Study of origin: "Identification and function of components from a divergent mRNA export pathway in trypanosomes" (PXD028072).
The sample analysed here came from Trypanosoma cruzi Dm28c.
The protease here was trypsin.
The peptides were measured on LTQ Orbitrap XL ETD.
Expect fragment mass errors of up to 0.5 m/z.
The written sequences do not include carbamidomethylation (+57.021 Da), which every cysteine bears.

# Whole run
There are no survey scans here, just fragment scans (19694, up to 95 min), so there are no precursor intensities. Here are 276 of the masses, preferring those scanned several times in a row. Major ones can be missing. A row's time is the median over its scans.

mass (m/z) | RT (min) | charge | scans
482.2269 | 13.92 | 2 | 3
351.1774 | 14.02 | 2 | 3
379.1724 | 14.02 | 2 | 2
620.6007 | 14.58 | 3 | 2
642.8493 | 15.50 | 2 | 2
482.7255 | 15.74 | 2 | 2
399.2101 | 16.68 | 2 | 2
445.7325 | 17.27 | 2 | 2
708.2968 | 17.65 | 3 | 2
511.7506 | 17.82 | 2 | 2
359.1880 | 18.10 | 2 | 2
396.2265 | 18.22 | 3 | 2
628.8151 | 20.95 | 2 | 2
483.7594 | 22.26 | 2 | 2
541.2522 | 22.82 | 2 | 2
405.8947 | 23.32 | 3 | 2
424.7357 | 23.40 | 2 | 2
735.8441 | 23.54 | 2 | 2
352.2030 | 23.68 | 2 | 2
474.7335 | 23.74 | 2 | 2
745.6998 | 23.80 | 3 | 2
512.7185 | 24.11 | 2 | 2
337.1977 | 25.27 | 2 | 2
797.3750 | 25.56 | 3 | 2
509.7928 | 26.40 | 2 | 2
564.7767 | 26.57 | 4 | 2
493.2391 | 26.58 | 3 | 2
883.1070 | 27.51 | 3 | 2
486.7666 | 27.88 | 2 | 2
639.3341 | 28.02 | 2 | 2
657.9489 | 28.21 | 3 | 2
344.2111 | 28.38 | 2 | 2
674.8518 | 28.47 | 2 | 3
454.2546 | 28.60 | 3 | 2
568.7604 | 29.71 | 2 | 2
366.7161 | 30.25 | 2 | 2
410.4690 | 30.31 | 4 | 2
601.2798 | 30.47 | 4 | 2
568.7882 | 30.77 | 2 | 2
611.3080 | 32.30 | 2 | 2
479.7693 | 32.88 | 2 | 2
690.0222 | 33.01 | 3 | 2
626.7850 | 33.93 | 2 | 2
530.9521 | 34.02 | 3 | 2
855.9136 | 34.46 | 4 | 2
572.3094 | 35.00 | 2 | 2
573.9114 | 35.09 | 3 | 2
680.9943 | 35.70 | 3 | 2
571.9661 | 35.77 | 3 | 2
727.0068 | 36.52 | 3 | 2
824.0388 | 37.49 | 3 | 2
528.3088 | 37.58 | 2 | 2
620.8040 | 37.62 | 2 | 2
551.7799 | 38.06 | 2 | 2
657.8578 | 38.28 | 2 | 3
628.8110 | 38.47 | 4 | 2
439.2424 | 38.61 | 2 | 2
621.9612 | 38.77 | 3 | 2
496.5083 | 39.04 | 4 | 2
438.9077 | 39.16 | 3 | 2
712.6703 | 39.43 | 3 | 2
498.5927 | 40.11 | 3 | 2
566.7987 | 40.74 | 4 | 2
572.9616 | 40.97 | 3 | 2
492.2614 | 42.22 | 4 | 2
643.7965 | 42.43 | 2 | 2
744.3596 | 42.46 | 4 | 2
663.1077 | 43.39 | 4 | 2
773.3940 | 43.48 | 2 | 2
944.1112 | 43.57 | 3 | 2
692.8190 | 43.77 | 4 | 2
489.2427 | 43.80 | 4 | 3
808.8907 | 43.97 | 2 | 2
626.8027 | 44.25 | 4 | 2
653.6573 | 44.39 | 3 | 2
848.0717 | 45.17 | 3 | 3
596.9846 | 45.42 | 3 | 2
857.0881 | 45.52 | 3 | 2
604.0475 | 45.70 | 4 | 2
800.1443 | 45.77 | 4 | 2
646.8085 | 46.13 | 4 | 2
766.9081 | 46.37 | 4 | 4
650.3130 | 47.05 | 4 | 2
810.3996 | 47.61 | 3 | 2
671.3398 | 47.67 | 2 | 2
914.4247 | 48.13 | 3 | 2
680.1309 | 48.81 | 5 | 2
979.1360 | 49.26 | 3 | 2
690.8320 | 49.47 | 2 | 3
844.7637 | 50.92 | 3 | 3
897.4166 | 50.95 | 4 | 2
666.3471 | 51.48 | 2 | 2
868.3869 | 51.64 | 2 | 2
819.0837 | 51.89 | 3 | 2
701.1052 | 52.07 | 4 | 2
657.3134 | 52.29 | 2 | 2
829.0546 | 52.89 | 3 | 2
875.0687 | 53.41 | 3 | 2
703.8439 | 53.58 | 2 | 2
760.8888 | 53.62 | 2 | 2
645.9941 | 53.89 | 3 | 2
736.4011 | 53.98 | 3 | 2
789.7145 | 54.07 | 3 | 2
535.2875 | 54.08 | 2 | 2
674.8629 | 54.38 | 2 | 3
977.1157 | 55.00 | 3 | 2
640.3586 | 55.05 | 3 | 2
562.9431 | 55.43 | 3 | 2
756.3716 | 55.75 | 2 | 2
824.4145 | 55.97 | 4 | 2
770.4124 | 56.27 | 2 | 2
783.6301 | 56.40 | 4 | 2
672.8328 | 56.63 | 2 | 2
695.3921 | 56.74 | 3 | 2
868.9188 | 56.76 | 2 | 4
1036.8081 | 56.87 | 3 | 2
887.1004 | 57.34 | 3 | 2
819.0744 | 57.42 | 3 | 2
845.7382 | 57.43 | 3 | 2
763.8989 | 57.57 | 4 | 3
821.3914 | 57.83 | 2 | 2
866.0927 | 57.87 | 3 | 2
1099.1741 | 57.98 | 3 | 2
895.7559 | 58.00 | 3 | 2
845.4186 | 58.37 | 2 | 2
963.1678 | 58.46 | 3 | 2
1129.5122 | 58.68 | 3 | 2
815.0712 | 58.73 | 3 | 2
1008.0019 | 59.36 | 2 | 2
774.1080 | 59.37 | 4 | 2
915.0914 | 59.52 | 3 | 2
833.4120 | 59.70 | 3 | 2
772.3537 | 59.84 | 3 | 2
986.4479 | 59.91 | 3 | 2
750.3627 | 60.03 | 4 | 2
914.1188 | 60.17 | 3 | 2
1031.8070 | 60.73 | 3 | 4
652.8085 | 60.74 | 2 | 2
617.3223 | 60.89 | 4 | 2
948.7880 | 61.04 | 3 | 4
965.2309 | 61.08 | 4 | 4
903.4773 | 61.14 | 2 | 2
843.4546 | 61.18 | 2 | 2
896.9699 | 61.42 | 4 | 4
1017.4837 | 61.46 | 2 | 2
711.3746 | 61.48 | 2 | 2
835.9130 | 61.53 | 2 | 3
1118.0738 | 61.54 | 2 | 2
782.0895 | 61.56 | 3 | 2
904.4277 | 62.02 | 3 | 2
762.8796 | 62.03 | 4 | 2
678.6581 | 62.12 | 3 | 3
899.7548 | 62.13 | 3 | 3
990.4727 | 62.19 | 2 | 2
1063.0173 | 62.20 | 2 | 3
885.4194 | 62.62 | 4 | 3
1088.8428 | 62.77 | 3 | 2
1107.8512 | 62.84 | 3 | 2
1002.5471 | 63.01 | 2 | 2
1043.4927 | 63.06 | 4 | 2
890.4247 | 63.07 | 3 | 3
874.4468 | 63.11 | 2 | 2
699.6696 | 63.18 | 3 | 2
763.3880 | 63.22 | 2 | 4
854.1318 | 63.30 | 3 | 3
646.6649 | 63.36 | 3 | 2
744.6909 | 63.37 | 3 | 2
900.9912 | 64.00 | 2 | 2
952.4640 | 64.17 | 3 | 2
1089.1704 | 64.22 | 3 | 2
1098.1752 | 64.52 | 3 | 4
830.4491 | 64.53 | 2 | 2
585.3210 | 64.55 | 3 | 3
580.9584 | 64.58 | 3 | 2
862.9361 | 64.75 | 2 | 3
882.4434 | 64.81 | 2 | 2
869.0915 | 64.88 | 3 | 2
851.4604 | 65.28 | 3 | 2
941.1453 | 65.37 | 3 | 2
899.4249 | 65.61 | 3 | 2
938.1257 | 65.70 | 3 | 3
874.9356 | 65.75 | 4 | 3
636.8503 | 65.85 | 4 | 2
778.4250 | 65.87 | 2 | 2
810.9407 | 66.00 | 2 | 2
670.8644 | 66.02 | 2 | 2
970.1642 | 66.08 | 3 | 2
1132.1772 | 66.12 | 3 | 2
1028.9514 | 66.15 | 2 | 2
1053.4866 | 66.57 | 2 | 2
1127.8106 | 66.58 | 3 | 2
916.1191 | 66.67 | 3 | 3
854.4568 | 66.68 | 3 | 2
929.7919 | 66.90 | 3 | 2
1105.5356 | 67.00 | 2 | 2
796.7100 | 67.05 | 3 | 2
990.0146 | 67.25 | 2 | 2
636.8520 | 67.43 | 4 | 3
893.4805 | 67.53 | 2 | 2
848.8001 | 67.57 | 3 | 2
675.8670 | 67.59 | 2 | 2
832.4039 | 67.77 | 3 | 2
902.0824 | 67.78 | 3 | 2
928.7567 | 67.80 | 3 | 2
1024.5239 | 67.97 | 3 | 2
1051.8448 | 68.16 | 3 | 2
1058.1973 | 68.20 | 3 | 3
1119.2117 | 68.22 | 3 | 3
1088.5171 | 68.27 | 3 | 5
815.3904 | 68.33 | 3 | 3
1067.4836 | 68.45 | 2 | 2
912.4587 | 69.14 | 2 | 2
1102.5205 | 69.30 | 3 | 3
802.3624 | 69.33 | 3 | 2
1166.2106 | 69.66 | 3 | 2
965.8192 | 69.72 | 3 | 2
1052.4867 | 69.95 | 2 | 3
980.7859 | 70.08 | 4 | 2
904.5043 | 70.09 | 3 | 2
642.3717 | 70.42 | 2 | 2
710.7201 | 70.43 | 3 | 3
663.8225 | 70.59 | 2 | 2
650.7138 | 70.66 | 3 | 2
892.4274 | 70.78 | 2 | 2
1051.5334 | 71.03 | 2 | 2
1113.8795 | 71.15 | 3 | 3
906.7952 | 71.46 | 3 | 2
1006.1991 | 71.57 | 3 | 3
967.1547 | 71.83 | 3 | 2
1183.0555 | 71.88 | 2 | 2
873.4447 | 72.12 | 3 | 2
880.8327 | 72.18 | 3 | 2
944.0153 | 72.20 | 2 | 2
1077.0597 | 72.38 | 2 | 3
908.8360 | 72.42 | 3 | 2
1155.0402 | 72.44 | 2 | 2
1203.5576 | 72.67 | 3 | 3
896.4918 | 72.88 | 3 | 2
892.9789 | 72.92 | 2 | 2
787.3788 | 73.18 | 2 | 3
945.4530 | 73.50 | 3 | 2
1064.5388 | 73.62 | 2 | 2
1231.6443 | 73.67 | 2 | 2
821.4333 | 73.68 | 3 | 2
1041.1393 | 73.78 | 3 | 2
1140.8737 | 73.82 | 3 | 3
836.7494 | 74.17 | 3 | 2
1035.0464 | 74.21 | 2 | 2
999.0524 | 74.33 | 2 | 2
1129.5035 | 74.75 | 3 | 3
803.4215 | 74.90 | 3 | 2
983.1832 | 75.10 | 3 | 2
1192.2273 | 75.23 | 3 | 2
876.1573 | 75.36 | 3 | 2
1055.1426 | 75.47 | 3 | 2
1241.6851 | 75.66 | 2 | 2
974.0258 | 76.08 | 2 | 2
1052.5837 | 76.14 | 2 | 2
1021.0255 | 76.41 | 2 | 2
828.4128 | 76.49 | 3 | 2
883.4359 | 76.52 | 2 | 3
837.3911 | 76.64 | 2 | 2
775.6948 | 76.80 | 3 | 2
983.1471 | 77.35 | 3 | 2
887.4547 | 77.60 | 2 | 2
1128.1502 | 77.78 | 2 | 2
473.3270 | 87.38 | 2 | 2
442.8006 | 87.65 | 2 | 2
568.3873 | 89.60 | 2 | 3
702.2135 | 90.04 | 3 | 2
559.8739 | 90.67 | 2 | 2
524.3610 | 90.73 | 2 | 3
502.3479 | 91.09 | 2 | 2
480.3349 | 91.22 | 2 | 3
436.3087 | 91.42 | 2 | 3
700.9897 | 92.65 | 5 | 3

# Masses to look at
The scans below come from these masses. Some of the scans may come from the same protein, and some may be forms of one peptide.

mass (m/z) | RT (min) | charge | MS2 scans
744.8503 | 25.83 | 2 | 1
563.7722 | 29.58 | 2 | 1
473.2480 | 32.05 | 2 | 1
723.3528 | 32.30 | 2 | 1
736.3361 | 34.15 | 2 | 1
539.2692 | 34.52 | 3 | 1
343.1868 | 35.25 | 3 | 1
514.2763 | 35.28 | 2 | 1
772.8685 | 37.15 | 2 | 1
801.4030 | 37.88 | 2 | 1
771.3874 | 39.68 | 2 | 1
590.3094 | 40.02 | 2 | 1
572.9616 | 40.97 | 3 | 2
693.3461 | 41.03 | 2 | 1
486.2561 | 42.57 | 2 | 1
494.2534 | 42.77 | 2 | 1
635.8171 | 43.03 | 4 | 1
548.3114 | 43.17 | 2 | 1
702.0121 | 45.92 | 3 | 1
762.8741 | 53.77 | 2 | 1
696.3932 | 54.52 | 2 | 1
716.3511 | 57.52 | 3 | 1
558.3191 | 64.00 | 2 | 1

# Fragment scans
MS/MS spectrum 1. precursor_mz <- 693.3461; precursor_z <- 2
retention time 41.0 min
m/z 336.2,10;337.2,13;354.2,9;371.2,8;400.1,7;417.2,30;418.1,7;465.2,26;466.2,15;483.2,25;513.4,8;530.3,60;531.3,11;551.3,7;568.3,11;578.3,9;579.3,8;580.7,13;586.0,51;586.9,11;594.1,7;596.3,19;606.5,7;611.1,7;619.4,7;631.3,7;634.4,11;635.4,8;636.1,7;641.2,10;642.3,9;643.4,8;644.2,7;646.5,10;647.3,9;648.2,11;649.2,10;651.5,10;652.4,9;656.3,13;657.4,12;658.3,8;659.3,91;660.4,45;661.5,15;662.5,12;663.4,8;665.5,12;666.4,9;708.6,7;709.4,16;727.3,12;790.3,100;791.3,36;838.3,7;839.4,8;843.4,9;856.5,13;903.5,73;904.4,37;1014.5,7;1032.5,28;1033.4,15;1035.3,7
Assignments: y3 +NQR (417.2); y4 +I (530.3); y5 +E (659.3); y6 +M (790.3); y7 +L (903.5); y8 +E (1032.5); b3 +[-17.0265]-QNK (354.2); b4 +E (483.2); b5 +L (596.3); b6 +M (727.3); b7 +E (856.5); y3-NH3 (400.1); y8-H2O (1014.5); b3-NH3 (337.2); b4-H2O (465.2); b5-H2O (578.3); b6-H2O (709.4); b7-H2O (838.3); b7-NH3 (839.4); a5 (568.3); y3 iso1 (418.1); y4 iso1 (531.3); y5 iso1 (660.4); y6 iso1 (791.3); y7 iso1 (904.4); y8 iso1 (1033.4)
ID: [-17.0265]-QNKELMEINQR - 0.99

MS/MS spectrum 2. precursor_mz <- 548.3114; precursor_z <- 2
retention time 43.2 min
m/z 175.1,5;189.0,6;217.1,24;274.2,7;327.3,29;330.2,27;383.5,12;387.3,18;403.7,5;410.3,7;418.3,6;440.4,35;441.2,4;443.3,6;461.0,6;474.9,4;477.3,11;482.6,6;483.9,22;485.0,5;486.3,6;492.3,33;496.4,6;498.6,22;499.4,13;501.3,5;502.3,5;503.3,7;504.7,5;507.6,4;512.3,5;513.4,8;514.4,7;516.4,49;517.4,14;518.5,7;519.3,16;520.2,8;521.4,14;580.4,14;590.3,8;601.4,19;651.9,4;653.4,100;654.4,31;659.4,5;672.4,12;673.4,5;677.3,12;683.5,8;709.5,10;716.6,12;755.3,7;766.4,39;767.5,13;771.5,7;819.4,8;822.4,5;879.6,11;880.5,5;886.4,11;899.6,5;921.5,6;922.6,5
Assignments: y1 +R (175.1); y2 +V (274.2); y3 +L (387.3); y4 +E (516.4); y5 +H (653.4); y5++ (327.3); y6 +L (766.4); y7 +L (879.6); y7++ (440.4); b2 +SE (217.1); b3 +L (330.2); b4 +L (443.3); b5 +H (580.4); b7 +EL (822.4); b8 +V (921.5); y4 iso1 (517.4); y5 iso1 (654.4); y6 iso1 (767.5); y7 iso1 (880.5)
ID: SELLHELVR - 0.99

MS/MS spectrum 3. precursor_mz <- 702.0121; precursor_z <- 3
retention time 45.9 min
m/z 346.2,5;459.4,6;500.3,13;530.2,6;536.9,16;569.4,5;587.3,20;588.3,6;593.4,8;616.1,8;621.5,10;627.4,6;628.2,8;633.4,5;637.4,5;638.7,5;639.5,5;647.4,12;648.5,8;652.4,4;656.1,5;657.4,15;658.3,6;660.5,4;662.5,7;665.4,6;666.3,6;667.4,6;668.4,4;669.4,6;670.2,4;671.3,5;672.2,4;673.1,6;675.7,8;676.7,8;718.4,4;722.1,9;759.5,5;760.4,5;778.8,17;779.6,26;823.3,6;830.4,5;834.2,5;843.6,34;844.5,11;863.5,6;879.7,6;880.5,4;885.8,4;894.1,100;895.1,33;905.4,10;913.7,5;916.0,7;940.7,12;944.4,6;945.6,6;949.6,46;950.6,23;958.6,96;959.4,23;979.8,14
Assignments: y3 +AQK (346.2); y4 +I (459.4); y5 +Q (587.3); y8 +DEL (944.4); y9++ +K (536.9); y10++ +L (593.4); y11++ +Q (657.4); y12++ +E (722.1); y13++ +N (778.8); y14++ +E (843.6); y15++ +T (894.1); y16++ +E (958.6); b13++ (759.5); b17++ (979.8); y16-H2O++ (949.6); b5-H2O (530.2); y5 iso1 (588.3)
ID: GMETENEQLKDELQIAQK - 0.99

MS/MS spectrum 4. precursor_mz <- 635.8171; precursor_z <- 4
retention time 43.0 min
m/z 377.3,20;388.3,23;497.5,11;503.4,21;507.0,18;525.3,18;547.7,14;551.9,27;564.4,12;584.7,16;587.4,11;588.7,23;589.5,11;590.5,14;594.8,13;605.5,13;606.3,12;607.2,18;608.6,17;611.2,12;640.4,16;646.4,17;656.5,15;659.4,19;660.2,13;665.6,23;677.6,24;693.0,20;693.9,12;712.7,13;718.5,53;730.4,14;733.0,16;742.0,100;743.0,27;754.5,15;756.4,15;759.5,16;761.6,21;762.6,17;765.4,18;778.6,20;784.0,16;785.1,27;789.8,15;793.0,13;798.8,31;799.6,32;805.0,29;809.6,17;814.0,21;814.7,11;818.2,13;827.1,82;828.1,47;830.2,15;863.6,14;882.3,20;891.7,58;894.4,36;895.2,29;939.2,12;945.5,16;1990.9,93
Assignments: y3 +LQK (388.3); y4 +D (503.4); y5 +H (640.4); y6++ +I (377.3); y7 +E (882.3); y11++ (677.6); y13++ +IE (798.8); y14++ +G (827.1); y14+++ (551.9); y15++ +E (891.7); y20+++ (785.1); y21+++ +S (814.0); b6 (646.4); b7 +L (759.5); b9 +EG (945.5); b14++ (765.4); b15++ +E (830.2); b16++ +E (894.4); b19+++ +IHD (718.5); y12-H2O++ (733.0); y16-H2O++ (939.2); b11++ or y15+++ (594.8); y12++ or y19+++ (742.0); b14-H2O++ or b20+++ (756.4)
ID: TSEKEALEGIEARDEEIHDLQK - 0.99

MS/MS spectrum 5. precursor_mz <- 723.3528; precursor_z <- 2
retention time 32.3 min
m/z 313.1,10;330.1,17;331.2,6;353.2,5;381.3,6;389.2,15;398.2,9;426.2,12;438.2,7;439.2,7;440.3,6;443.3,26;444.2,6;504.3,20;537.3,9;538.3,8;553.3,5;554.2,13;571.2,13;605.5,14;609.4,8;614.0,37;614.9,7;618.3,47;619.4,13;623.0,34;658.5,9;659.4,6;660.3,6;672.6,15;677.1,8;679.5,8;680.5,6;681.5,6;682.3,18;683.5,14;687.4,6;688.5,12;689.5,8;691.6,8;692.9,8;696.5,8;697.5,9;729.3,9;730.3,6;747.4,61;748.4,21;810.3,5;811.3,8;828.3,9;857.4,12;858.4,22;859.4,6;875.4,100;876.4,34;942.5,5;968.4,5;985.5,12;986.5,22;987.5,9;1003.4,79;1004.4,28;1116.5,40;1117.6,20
Assignments: y3 +TLR (389.2); y4 +D (504.3); y5 +N (618.3); y6 +E (747.4); y7 +Q (875.4); y7++ (438.2); y8 +Q (1003.4); y9 +L (1116.5); y10++ +Q (623.0); b3 +SNQ (330.1); b4 +L (443.3); b5 +Q (571.2); b7 +QE (828.3); b8 +N (942.5); y6-H2O (729.3); y7-H2O (857.4); y7-NH3 (858.4); y8-H2O (985.5); y8-NH3 (986.5); y10-H2O++ (614.0); b3-NH3 (313.1); b4-NH3 (426.2); b5-H2O (553.3); b5-NH3 (554.2); b6-H2O (681.5); b6-NH3 (682.3); b7-H2O (810.3); b7-NH3 (811.3); b4 iso1 (444.2); y5 iso1 (619.4); y6 iso1 (748.4); y7-NH3 iso1 (859.4); y7 iso1 (876.4); y8-NH3 iso1 (987.5); y8 iso1 (1004.4); y9 iso1 (1117.6)
ID: SNQLQQENDTLR - 0.99

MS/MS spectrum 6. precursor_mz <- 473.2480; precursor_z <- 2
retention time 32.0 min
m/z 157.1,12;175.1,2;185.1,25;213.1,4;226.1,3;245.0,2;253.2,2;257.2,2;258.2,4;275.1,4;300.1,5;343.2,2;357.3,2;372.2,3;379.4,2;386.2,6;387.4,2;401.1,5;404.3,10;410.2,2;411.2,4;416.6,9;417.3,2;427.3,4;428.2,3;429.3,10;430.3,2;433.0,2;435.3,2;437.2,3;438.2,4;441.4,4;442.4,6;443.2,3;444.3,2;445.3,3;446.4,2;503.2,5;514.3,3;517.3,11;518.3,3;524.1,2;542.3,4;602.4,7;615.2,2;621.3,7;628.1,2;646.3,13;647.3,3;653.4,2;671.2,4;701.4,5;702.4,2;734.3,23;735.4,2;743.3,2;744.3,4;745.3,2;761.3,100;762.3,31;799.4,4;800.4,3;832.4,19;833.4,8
Assignments: y2 +QK (275.1); y3 +E (404.3); y4 +L (517.3); y5 +E (646.3); y6 +D (761.3); y7 +A (832.4); y7++ (416.6); b2 +LA (185.1); b3 +D (300.1); b4 +E (429.3); b5 +L (542.3); b6 +E (671.2); b7 +Q (799.4); y2-NH3 (258.2); y3-H2O (386.2); y6-H2O (743.3); y6-NH3 (744.3); b4-H2O (411.2); a2 (157.1); a5 (514.3); y3-H2O iso1 (387.4); b4 iso1 (430.3); y4 iso1 (518.3); y5 iso1 (647.3); y6-NH3 iso1 (745.3); y6 iso1 (762.3); y7 iso1 (833.4)
ID: LADELEQK - 0.99

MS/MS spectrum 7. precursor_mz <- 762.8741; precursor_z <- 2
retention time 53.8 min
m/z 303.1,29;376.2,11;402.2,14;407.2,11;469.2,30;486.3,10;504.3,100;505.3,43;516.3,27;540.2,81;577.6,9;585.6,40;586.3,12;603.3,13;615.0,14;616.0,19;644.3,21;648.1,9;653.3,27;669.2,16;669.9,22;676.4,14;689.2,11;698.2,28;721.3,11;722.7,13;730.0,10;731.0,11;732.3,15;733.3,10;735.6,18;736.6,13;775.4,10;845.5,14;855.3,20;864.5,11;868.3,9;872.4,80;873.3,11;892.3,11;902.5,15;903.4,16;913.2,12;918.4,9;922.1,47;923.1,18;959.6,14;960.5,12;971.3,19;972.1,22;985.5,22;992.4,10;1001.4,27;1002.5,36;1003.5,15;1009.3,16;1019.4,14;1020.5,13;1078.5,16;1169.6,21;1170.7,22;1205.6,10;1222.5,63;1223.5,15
Assignments: y3 +GAR (303.1); y4 +V (402.2); y5 +N (516.3); y6 +Q (644.3); y8 +NN (872.4); y9 +L (985.5); b4 (469.2); b5 +A (540.2); b6 +L (653.3); b9 +NNQ (1009.3); b11 +NV (1222.5); y8-NH3 (855.3); b9-NH3 (992.4); b11-NH3 (1205.6); y8 iso1 (873.3); b11 iso1 (1223.5)
ID: [-17.0265]-QLEDALNNQNVGAR - 0.99

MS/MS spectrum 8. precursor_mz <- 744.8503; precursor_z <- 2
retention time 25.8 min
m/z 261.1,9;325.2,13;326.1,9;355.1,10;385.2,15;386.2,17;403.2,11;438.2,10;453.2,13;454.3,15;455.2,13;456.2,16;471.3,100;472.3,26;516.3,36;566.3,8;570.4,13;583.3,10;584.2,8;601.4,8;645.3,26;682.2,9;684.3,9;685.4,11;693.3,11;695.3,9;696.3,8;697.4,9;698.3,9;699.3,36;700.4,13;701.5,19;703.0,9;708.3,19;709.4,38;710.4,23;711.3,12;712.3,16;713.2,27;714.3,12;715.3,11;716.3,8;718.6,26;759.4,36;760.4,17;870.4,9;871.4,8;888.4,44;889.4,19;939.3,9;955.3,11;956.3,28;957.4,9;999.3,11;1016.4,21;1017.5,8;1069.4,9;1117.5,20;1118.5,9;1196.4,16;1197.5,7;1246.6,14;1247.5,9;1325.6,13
Assignments: y3 +QQK (403.2); y4 +L (516.3); y5 +E (645.3); y6 +N (759.4); y7 +E (888.4); y8 +Q (1016.4); y9 +T (1117.5); y10 +E (1246.6); b5 (601.4); y3-H2O (385.2); y3-NH3 (386.2); y7-H2O (870.4); b3-NH3 (355.1); b4-NH3 (456.2); b5-H2O (583.3); b6-H2O (712.3); b6-NH3 (713.2); b8-H2O (955.3); b8-NH3 (956.3); b9-NH3 (1069.4); b10-H2O (1196.4); b6-NH3 iso1 (714.3); y6 iso1 (760.4); y7 iso1 (889.4); b8-NH3 iso1 (957.4); y8 iso1 (1017.5); y9 iso1 (1118.5); y10 iso1 (1247.5)
ID: QNETQENELQQK - 0.99

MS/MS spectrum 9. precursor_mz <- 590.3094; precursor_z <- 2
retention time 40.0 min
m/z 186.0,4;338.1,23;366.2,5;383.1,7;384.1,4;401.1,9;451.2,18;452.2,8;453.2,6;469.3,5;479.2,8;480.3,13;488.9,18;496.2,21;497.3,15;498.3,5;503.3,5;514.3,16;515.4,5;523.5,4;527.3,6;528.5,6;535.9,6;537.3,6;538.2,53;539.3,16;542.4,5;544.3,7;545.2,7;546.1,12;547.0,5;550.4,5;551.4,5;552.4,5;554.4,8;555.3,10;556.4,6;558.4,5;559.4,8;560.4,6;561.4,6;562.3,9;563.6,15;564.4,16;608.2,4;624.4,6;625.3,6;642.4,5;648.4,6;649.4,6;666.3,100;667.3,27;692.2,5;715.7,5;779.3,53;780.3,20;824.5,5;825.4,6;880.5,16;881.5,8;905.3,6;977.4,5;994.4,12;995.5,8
Assignments: y2 +YR (338.1); y3 +L (451.2); y4 +S (538.2); y5 +Q (666.3); y6 +I (779.3); y7 +T (880.5); y8 +N (994.4); y9++ +N (555.3); b2 +AN (186.0); b4 +NT (401.1); b5 +I (514.3); b6 +Q (642.4); y8-H2O++ (488.9); b4-H2O (383.1); b5-H2O (496.2); b6-H2O (624.4); b6-NH3 (625.3); b8-NH3 (825.4); b5 iso1 (515.4); y4 iso1 (539.3); y5 iso1 (667.3); y6 iso1 (780.3); y7 iso1 (881.5); y8 iso1 (995.5)
ID: ANNTIQSLYR - 0.99

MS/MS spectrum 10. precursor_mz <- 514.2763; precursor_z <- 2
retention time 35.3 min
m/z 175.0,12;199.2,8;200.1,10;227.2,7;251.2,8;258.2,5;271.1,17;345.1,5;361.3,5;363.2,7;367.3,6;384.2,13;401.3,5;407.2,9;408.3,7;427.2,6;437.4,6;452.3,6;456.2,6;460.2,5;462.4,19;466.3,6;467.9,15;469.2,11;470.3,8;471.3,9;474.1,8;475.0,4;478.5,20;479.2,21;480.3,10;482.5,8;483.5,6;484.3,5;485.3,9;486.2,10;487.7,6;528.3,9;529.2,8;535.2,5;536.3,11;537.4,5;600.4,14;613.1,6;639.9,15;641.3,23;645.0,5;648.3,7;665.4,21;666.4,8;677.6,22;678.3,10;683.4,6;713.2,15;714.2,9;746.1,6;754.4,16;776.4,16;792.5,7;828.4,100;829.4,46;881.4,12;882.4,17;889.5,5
Assignments: y3 +FIK (407.2); y4 +E (536.3); y5 +E (665.4); y6 +Y (828.4); b2 +AK (200.1); b3 +Y (363.2); b7 (881.4); y5-NH3 (648.3); b3-H2O (345.1); b4-H2O (474.1); y4 iso1 (537.4); y5 iso1 (666.4); y6 iso1 (829.4)
ID: AKYEEFIK - 0.99

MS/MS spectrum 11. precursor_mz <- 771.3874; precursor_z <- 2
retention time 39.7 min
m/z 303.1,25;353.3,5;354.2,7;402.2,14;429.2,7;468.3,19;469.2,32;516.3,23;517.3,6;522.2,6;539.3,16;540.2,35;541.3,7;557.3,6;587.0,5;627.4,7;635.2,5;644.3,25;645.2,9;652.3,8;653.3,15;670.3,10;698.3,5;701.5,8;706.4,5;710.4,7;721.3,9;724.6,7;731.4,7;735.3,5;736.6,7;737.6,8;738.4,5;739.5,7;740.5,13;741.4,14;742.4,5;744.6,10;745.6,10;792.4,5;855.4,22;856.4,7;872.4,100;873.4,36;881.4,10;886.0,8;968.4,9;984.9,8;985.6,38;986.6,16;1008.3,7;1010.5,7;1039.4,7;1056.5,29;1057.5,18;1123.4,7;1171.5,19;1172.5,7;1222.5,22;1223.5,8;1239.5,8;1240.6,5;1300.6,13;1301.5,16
Relative to scan 7, the neutral mass is about 17.03 Da heavier. The peaks in common include scan 7's y3, y4, y5, y6, y8 and y9. Moved by the same mass: scan 7's b5 to 557.3, b6 to 670.3, b11 to 1239.5.
Assignments: y3 +GAR (303.1); y4 +V (402.2); y5 +N (516.3); y6 +Q (644.3); y8 +NN (872.4); y9 +L (985.6); y10 +A (1056.5); y11 +D (1171.5); y12 +E (1300.6); b5 (557.3); b6 +L (670.3); b11 (1239.5); y7-NH3 (741.4); y8-NH3 (855.4); y9-NH3 (968.4); b3-H2O (353.3); b3-NH3 (354.2); b4-H2O (468.3); b4-NH3 (469.2); b5-H2O (539.3); b5-NH3 (540.2); b6-H2O (652.3); b6-NH3 (653.3); b8-NH3 (881.4); b10-NH3 (1123.4); b11-NH3 (1222.5); y5 iso1 (517.3); b5-NH3 iso1 (541.3); y6 iso1 (645.2); y7-NH3 iso1 (742.4); y8-NH3 iso1 (856.4); y8 iso1 (873.4); y9 iso1 (986.6); y10 iso1 (1057.5); y11 iso1 (1172.5); b11-NH3 iso1 (1223.5); b11 iso1 (1240.6)
ID: QLEDALNNQNVGAR - 0.99

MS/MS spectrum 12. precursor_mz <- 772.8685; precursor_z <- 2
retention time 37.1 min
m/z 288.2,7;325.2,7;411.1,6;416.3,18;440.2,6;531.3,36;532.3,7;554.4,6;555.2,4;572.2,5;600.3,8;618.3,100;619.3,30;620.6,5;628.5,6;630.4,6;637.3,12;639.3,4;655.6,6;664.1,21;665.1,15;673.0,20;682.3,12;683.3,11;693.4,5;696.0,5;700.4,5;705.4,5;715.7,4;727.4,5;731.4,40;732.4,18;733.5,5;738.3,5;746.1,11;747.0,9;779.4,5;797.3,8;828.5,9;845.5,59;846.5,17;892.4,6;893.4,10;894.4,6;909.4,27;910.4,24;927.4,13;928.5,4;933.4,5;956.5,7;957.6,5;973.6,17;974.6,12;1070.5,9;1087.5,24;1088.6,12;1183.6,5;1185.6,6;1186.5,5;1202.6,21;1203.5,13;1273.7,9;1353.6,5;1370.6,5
Assignments: y2 +LR (288.2); y3 +Q (416.3); y4 +D (531.3); y5 +S (618.3); y6 +L (731.4); y7 +N (845.5); y8 +Q (973.6); y9 +N (1087.5); y10 +D (1202.6); y11 +A (1273.7); y11++ (637.3); y12++ +A (673.0); b6 (572.2); b7 +Q (700.4); b9 +NL (927.4); b13 (1370.6); y5-H2O (600.3); y7-NH3 (828.5); y8-NH3 (956.5); y9-NH3 (1070.5); y10-NH3 (1185.6); b4-H2O (325.2); b5-H2O (440.2); b7-H2O (682.3); b8-NH3 (797.3); b9-H2O (909.4); b13-NH3 (1353.6); y4 iso1 (532.3); y5 iso1 (619.3); y6 iso1 (732.4); y7 iso1 (846.5); b9 iso1 (928.5); y8 iso1 (974.6); y9 iso1 (1088.6); y10-NH3 iso1 (1186.5); y10 iso1 (1203.5)
ID: EAAADNQNLSDQLR - 0.99

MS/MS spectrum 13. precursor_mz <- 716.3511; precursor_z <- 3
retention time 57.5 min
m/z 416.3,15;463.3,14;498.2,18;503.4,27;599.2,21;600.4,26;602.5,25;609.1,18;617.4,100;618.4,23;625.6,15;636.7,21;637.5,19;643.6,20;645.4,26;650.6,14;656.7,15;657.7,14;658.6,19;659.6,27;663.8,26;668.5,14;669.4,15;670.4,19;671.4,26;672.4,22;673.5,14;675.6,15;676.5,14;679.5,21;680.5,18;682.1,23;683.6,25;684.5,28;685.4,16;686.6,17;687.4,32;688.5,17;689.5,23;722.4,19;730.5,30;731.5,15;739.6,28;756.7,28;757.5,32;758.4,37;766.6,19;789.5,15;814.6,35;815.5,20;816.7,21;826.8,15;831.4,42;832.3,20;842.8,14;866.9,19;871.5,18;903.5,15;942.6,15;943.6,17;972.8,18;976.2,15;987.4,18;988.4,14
Assignments: y3 +QLR (416.3); y4 +S (503.4); y5 +N (617.4); y6 +I (730.5); y7 +T (831.4); b6 (739.6); y5 iso1 (618.4); y6 iso1 (731.5); y7 iso1 (832.3)
ID: QQLQQLSDDMETINSQLR - 0.90

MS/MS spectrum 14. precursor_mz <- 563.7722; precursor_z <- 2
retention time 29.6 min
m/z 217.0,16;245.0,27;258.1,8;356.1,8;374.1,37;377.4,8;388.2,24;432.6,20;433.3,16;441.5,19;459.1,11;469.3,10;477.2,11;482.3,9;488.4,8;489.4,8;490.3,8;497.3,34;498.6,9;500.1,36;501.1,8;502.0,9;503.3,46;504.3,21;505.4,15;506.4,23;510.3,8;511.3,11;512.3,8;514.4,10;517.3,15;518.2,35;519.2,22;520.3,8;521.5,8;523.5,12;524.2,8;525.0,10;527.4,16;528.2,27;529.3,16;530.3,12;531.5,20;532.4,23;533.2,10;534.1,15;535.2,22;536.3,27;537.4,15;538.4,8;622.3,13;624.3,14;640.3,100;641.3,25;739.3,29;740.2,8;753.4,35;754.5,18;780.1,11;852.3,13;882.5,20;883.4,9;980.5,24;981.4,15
Relative to scan 4, this peptide measures about 1413.71 Da lighter. Recurring here: that scan's y3, y4, y5, y6++ and y7.
Assignments: y3 +LQK (388.2); y4 +D (503.3); y5 +H (640.3); y6 +I (753.4); y6++ (377.4); y7 +E (882.5); y8++ +E (506.4); b2 +DE (245.0); b3 +E (374.1); b5 +IH (624.3); b6 +D (739.3); b7 +L (852.3); b8 +Q (980.5); y2-NH3 (258.1); y5-H2O (622.3); y8-H2O++ (497.3); b3-H2O (356.1); a2 (217.0); y5 iso1 (641.3); b6 iso1 (740.2); y6 iso1 (754.5); y7 iso1 (883.4); b8 iso1 (981.4)
ID: DEEIHDLQK - 0.99

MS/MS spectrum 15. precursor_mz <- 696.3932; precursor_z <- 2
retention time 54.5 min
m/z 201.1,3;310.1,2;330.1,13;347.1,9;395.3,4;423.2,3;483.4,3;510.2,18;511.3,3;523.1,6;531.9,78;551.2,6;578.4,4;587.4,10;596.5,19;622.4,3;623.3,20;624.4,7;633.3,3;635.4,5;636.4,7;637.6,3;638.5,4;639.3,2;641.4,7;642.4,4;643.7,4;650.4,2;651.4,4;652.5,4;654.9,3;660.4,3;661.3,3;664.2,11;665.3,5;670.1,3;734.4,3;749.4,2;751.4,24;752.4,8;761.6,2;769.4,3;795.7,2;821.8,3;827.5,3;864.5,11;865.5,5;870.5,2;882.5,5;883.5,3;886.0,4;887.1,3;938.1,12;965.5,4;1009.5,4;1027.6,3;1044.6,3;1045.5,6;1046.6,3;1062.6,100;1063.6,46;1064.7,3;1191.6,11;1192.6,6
Assignments: y3 +TVK (347.1); y5 +LY (623.3); y6 +Q (751.4); y7 +L (864.5); y8 +T (965.5); y9 +P (1062.6); y9++ (531.9); y10 +E (1191.6); y10++ (596.5); b2 +SL (201.1); b3 +E (330.1); b6 +PTL (641.4); b7 +Q (769.4); b8 +L (882.5); b9 +Y (1045.5); y6-NH3 (734.4); y9-H2O (1044.6); y10-H2O++ (587.4); b9-H2O (1027.6); y4 or b5-H2O (510.2); y5 iso1 (624.4); b6 iso1 (642.4); y6 iso1 (752.4); b8 iso1 (883.5); b9 iso1 (1046.6); y9 iso1 (1063.6); y10 iso1 (1192.6)
ID: SLEPTLQLYTVK - 0.99

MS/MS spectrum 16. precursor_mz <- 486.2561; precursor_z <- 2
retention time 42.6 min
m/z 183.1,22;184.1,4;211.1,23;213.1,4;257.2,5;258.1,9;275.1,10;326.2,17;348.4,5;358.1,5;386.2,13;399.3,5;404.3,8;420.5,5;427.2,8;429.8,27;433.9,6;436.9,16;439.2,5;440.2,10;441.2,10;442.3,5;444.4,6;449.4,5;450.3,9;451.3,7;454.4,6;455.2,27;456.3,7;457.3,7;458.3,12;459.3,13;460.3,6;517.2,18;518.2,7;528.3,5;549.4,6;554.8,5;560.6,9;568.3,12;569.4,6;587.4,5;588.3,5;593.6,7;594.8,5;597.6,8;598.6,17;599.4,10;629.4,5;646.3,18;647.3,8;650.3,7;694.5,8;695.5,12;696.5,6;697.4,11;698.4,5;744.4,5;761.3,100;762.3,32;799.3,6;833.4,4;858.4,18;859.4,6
Assignments: no assignments
ID: unknown

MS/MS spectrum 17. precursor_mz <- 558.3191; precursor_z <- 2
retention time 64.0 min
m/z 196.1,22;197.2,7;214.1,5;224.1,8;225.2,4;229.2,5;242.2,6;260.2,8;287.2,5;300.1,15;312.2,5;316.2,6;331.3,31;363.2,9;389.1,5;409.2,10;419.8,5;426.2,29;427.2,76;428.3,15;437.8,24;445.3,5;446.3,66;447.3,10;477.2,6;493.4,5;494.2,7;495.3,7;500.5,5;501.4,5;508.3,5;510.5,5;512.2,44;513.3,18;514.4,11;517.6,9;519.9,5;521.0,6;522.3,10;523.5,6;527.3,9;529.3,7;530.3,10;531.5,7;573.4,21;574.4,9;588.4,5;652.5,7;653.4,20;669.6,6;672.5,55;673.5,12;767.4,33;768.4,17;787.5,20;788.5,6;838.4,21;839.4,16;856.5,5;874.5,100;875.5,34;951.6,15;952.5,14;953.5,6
Assignments: y2 +LK (260.2); y3 +A (331.3); y4 +D (446.3); y6 +LL (672.5); y7 +D (787.5); y8 +S (874.5); y8++ (437.8); b2-H2O (224.1); b3-NH3 (312.2); b4-H2O (426.2); b4-NH3 (427.2); b6-H2O (652.5); b6-NH3 (653.4); b7-H2O (767.4); b8-H2O (838.4); b9-H2O (951.6); a2 (214.1); a5 (529.3); y4 iso1 (447.3); y6 iso1 (673.5); b7-H2O iso1 (768.4); y7 iso1 (788.5); y8 iso1 (875.5)
ID: QISDLLDALK - 0.99

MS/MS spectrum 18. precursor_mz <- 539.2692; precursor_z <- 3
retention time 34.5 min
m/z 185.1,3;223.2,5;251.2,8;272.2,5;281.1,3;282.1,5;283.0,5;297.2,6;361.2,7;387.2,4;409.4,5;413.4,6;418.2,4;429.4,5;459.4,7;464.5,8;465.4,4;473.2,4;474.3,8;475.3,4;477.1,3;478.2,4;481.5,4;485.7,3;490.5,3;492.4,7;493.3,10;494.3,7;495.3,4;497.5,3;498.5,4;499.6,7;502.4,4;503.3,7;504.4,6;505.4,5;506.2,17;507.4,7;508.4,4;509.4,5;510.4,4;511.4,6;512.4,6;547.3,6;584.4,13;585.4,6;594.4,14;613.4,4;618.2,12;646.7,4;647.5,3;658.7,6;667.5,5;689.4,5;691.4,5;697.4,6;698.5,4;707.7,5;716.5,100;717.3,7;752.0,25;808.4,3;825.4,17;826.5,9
Assignments: y3 +NER (418.2); y4 +E (547.3); y5 +A (618.2); y6 +A (689.4); y10++ (594.4); y12++ +DE (716.5); y13++ +A (752.0); b2 +LA (185.1)
ID: LADELEQKAAENER - 0.99

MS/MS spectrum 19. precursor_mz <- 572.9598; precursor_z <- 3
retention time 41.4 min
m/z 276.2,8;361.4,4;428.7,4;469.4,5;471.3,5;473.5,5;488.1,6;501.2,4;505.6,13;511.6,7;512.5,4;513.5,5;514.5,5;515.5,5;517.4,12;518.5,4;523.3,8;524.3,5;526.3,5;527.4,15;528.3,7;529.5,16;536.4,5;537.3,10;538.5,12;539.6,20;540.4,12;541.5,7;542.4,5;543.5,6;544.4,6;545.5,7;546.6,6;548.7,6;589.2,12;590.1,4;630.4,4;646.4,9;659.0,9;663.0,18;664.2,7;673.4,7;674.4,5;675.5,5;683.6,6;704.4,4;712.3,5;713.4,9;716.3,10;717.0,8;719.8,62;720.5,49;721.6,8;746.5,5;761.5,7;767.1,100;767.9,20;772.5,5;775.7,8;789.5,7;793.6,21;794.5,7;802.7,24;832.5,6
Against scan 6, the neutral mass is about 771.38 Da heavier. Shared peaks include scan 6's y4, y5, y6 and y7. Moved by the same mass, divided by the ion's charge: that scan's y7++ to 802.7 (y14++ here).
Assignments: y4 (517.4); y5 +E (646.4); y6 +D (761.5); y7 +A (832.5); y9++ +KL (537.3); y11++ +NE (659.0); y12++ +D (716.3); y13++ +T (767.1); y14++ +A (802.7); b7 (772.5); y14-H2O++ (793.6); b10-H2O++ (527.4); y4 iso1 (518.5)
ID: LATDNEKLADELEQK - 0.99

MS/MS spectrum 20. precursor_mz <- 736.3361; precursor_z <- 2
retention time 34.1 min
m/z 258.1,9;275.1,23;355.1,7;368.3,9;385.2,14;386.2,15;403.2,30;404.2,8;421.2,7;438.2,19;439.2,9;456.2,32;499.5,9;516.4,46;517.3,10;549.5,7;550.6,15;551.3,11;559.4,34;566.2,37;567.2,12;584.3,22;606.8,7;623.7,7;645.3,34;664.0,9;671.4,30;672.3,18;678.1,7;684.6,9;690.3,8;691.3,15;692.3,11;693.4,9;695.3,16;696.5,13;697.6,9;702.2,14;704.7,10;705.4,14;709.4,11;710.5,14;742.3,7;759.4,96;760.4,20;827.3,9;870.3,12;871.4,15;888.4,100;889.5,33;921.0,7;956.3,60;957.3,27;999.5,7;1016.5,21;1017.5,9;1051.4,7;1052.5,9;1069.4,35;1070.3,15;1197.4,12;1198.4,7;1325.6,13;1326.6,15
Relative to scan 8, the neutral mass is about 17.03 Da lighter. Recurring here: that scan's y3, y4, y5, y6, y7 and y8. Moved by the same mass: that scan's b5 to 584.3.
Assignments: y2 +QK (275.1); y3 +Q (403.2); y4 +L (516.4); y5 +E (645.3); y6 +N (759.4); y7 +E (888.4); y8 +Q (1016.5); y9++ +T (559.4); y10++ +E (623.7); b3 +[-17.0265]-QNE (355.1); b4 +T (456.2); b5 +Q (584.3); b7 +EN (827.3); b8 +E (956.3); b9 +L (1069.4); b10 +Q (1197.4); b11 +Q (1325.6); y2-NH3 (258.1); y3-H2O (385.2); y3-NH3 (386.2); y6-NH3 (742.3); y7-NH3 (871.4); y8-NH3 (999.5); b4-H2O (438.2); b5-H2O (566.2); b6-H2O (695.3); b9-H2O (1051.4); b9-NH3 (1052.5); y3 iso1 (404.2); y4 iso1 (517.3); y6 iso1 (760.4); y7 iso1 (889.5); b8 iso1 (957.3); y8 iso1 (1017.5); b9 iso1 (1070.3); b10 iso1 (1198.4)
ID: [-17.0265]-QNETQENELQQK - 0.99

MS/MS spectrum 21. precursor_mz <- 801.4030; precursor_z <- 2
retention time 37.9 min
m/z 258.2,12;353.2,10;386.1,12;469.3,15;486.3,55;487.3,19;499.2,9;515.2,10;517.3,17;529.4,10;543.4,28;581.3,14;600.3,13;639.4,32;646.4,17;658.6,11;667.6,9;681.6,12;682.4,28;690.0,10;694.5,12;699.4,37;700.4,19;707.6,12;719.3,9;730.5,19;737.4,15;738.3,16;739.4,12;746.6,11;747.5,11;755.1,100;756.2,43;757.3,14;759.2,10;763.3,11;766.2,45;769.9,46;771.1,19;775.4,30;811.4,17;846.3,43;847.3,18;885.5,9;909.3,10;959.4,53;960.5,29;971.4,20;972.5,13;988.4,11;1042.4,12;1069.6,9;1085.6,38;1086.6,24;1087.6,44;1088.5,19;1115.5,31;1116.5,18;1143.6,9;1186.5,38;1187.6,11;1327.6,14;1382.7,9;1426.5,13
Assignments: y4 (517.3); y5 +E (646.4); y6 +E (775.4); y7 +A (846.3); y8 +L (959.4); y9 +K (1087.6); y12++ +ENE (730.5); y13++ +A (766.2); b4 (386.1); b5 +E (515.2); b10 (1085.6); b10++ (543.4); b12 +LE (1327.6); y9-H2O (1069.6); b7-H2O (738.3); y7 iso1 (847.3); y8 iso1 (960.5); b10 iso1 (1086.6); y9 iso1 (1088.5)
ID: AAENEKLAEELEQK - 0.99

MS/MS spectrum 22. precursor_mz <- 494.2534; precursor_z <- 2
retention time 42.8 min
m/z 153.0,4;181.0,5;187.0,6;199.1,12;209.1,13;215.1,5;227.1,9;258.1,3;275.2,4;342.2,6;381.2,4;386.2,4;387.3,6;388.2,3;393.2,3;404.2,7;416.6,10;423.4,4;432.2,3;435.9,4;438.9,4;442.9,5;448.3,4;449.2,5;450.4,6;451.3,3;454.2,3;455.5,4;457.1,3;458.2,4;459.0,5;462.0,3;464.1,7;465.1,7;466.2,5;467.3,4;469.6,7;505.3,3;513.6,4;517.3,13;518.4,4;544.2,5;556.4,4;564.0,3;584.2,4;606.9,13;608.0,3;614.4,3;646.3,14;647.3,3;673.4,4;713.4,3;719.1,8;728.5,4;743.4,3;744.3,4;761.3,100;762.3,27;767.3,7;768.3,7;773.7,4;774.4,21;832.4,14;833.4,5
Compared with scan 6, the neutral mass is about 42.01 Da heavier. The peaks in common include scan 6's y2, y3, y4, y5, y6, y7 and y7++. Shifted by that mass: that scan's b2 to 227.1, b3 to 342.2, b5 to 584.2, b6 to 713.4.
Assignments: y2 +QK (275.2); y3 +E (404.2); y4 +L (517.3); y5 +E (646.3); y6 +D (761.3); y7 +A (832.4); y7++ (416.6); b2 +[+42.0106]-LA (227.1); b3 +D (342.2); b5 +EL (584.2); b6 +E (713.4); y2-NH3 (258.1); y3-H2O (386.2); y6-H2O (743.4); b2-H2O (209.1); a2 (199.1); y4 iso1 (518.4); y5 iso1 (647.3); y6 iso1 (762.3); y7 iso1 (833.4)
ID: [+42.0106]-LADELEQK - 0.75

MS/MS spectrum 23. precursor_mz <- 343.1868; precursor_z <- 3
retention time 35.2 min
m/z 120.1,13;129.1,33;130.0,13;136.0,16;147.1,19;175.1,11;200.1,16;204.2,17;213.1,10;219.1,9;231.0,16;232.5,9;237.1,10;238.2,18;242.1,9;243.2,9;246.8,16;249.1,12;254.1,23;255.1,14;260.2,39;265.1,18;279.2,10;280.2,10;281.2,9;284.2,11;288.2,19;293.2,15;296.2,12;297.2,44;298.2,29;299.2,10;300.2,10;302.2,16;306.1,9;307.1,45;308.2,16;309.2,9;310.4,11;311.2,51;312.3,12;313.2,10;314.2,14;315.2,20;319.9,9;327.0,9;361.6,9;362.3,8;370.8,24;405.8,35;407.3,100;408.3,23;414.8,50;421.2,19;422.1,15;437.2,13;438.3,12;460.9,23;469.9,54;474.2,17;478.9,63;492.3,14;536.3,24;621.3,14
The same neutral mass as scan 10, at another charge and at about the same time. Recurring here: that scan's b2, y3 and y4.
Assignments: y1 +K (147.1); y2 +I (260.2); y3 +F (407.3); y4 +E (536.3); y6++ +YE (414.8); y7++ +K (478.9); b2 +AK (200.1); b4 +YE (492.3); b4++ (246.8); b5 +E (621.3); b5++ (311.2); y1-H2O (129.1); imm. F (120.1); imm. Y (136.0); y3 iso1 (408.3)
ID: AKYEEFIK - 0.99

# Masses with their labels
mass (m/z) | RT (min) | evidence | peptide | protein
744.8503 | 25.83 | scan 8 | QNETQENELQQK | Putative Flagellar attachment zone protein 1 (A0A2V2VHR4)
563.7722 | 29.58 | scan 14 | DEEIHDLQK | Putative Flagellar attachment zone protein 1 (A0A2V2VHR4)
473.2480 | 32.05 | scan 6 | LADELEQK | Putative Flagellar attachment zone protein 1 (A0A2V2VHR4)
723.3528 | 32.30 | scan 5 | SNQLQQENDTLR | Putative Flagellar attachment zone protein 1 (A0A2V2VHR4)
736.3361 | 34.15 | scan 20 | [-17.0265]-QNETQENELQQK | Putative Flagellar attachment zone protein 1 (A0A2V2VHR4)
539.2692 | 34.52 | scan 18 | LADELEQKAAENER | Putative Flagellar attachment zone protein 1 (A0A2V2VHR4)
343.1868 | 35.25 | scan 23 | AKYEEFIK | Putative Flagellar attachment zone protein 1 (A0A2V2VHR4)
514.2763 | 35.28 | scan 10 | AKYEEFIK | Putative Flagellar attachment zone protein 1 (A0A2V2VHR4)
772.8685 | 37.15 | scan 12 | EAAADNQNLSDQLR | Putative Flagellar attachment zone protein 1 (A0A2V2VHR4)
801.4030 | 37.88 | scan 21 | AAENEKLAEELEQK | Putative Flagellar attachment zone protein 1 (A0A2V2VHR4)
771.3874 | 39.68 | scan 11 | QLEDALNNQNVGAR | Putative Flagellar attachment zone protein 1 (A0A2V2VHR4)
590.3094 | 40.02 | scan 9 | ANNTIQSLYR | Putative Flagellar attachment zone protein 1 (A0A2V2VHR4)
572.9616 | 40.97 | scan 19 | LATDNEKLADELEQK | Putative Flagellar attachment zone protein 1 (A0A2V2VHR4)
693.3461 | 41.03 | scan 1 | [-17.0265]-QNKELMEINQR | Putative Flagellar attachment zone protein 1 (A0A2V2VHR4)
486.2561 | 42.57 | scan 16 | unlabelled | -
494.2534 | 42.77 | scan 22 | [+42.0106]-LADELEQK (uncertain) | Putative Flagellar attachment zone protein 1 (A0A2V2VHR4), if the peptide is right
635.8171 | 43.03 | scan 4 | TSEKEALEGIEARDEEIHDLQK | Putative Flagellar attachment zone protein 1 (A0A2V2VHR4)
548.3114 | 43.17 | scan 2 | SELLHELVR | Putative Flagellar attachment zone protein 1 (A0A2V2VHR4)
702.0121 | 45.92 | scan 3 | GMETENEQLKDELQIAQK | Putative Flagellar attachment zone protein 1 (A0A2V2VHR4)
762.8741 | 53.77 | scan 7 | [-17.0265]-QLEDALNNQNVGAR | Putative Flagellar attachment zone protein 1 (A0A2V2VHR4)
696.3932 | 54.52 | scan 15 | SLEPTLQLYTVK | Putative Flagellar attachment zone protein 1 (A0A2V2VHR4)
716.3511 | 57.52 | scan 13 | QQLQQLSDDMETINSQLR | Putative Flagellar attachment zone protein 1 (A0A2V2VHR4)
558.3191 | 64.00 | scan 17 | QISDLLDALK | Putative Flagellar attachment zone protein 1 (A0A2V2VHR4)

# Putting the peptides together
- Scans 1, 2, 3, 4, 5, 6, 7, 8, 9, 10, 11, 12, 13, 14, 15, 17, 18, 19, 20, 21 and 23: 18 peptides of Putative Flagellar attachment zone protein 1 (C4B63_20g302, A0A2V2VHR4). These scans cover residues 718-735, 745-753, 767-812, 820-830, 850-861, 894-967, 995-1015 and 1024-1037 of its 2036 residues. Scan 22 may belong here too.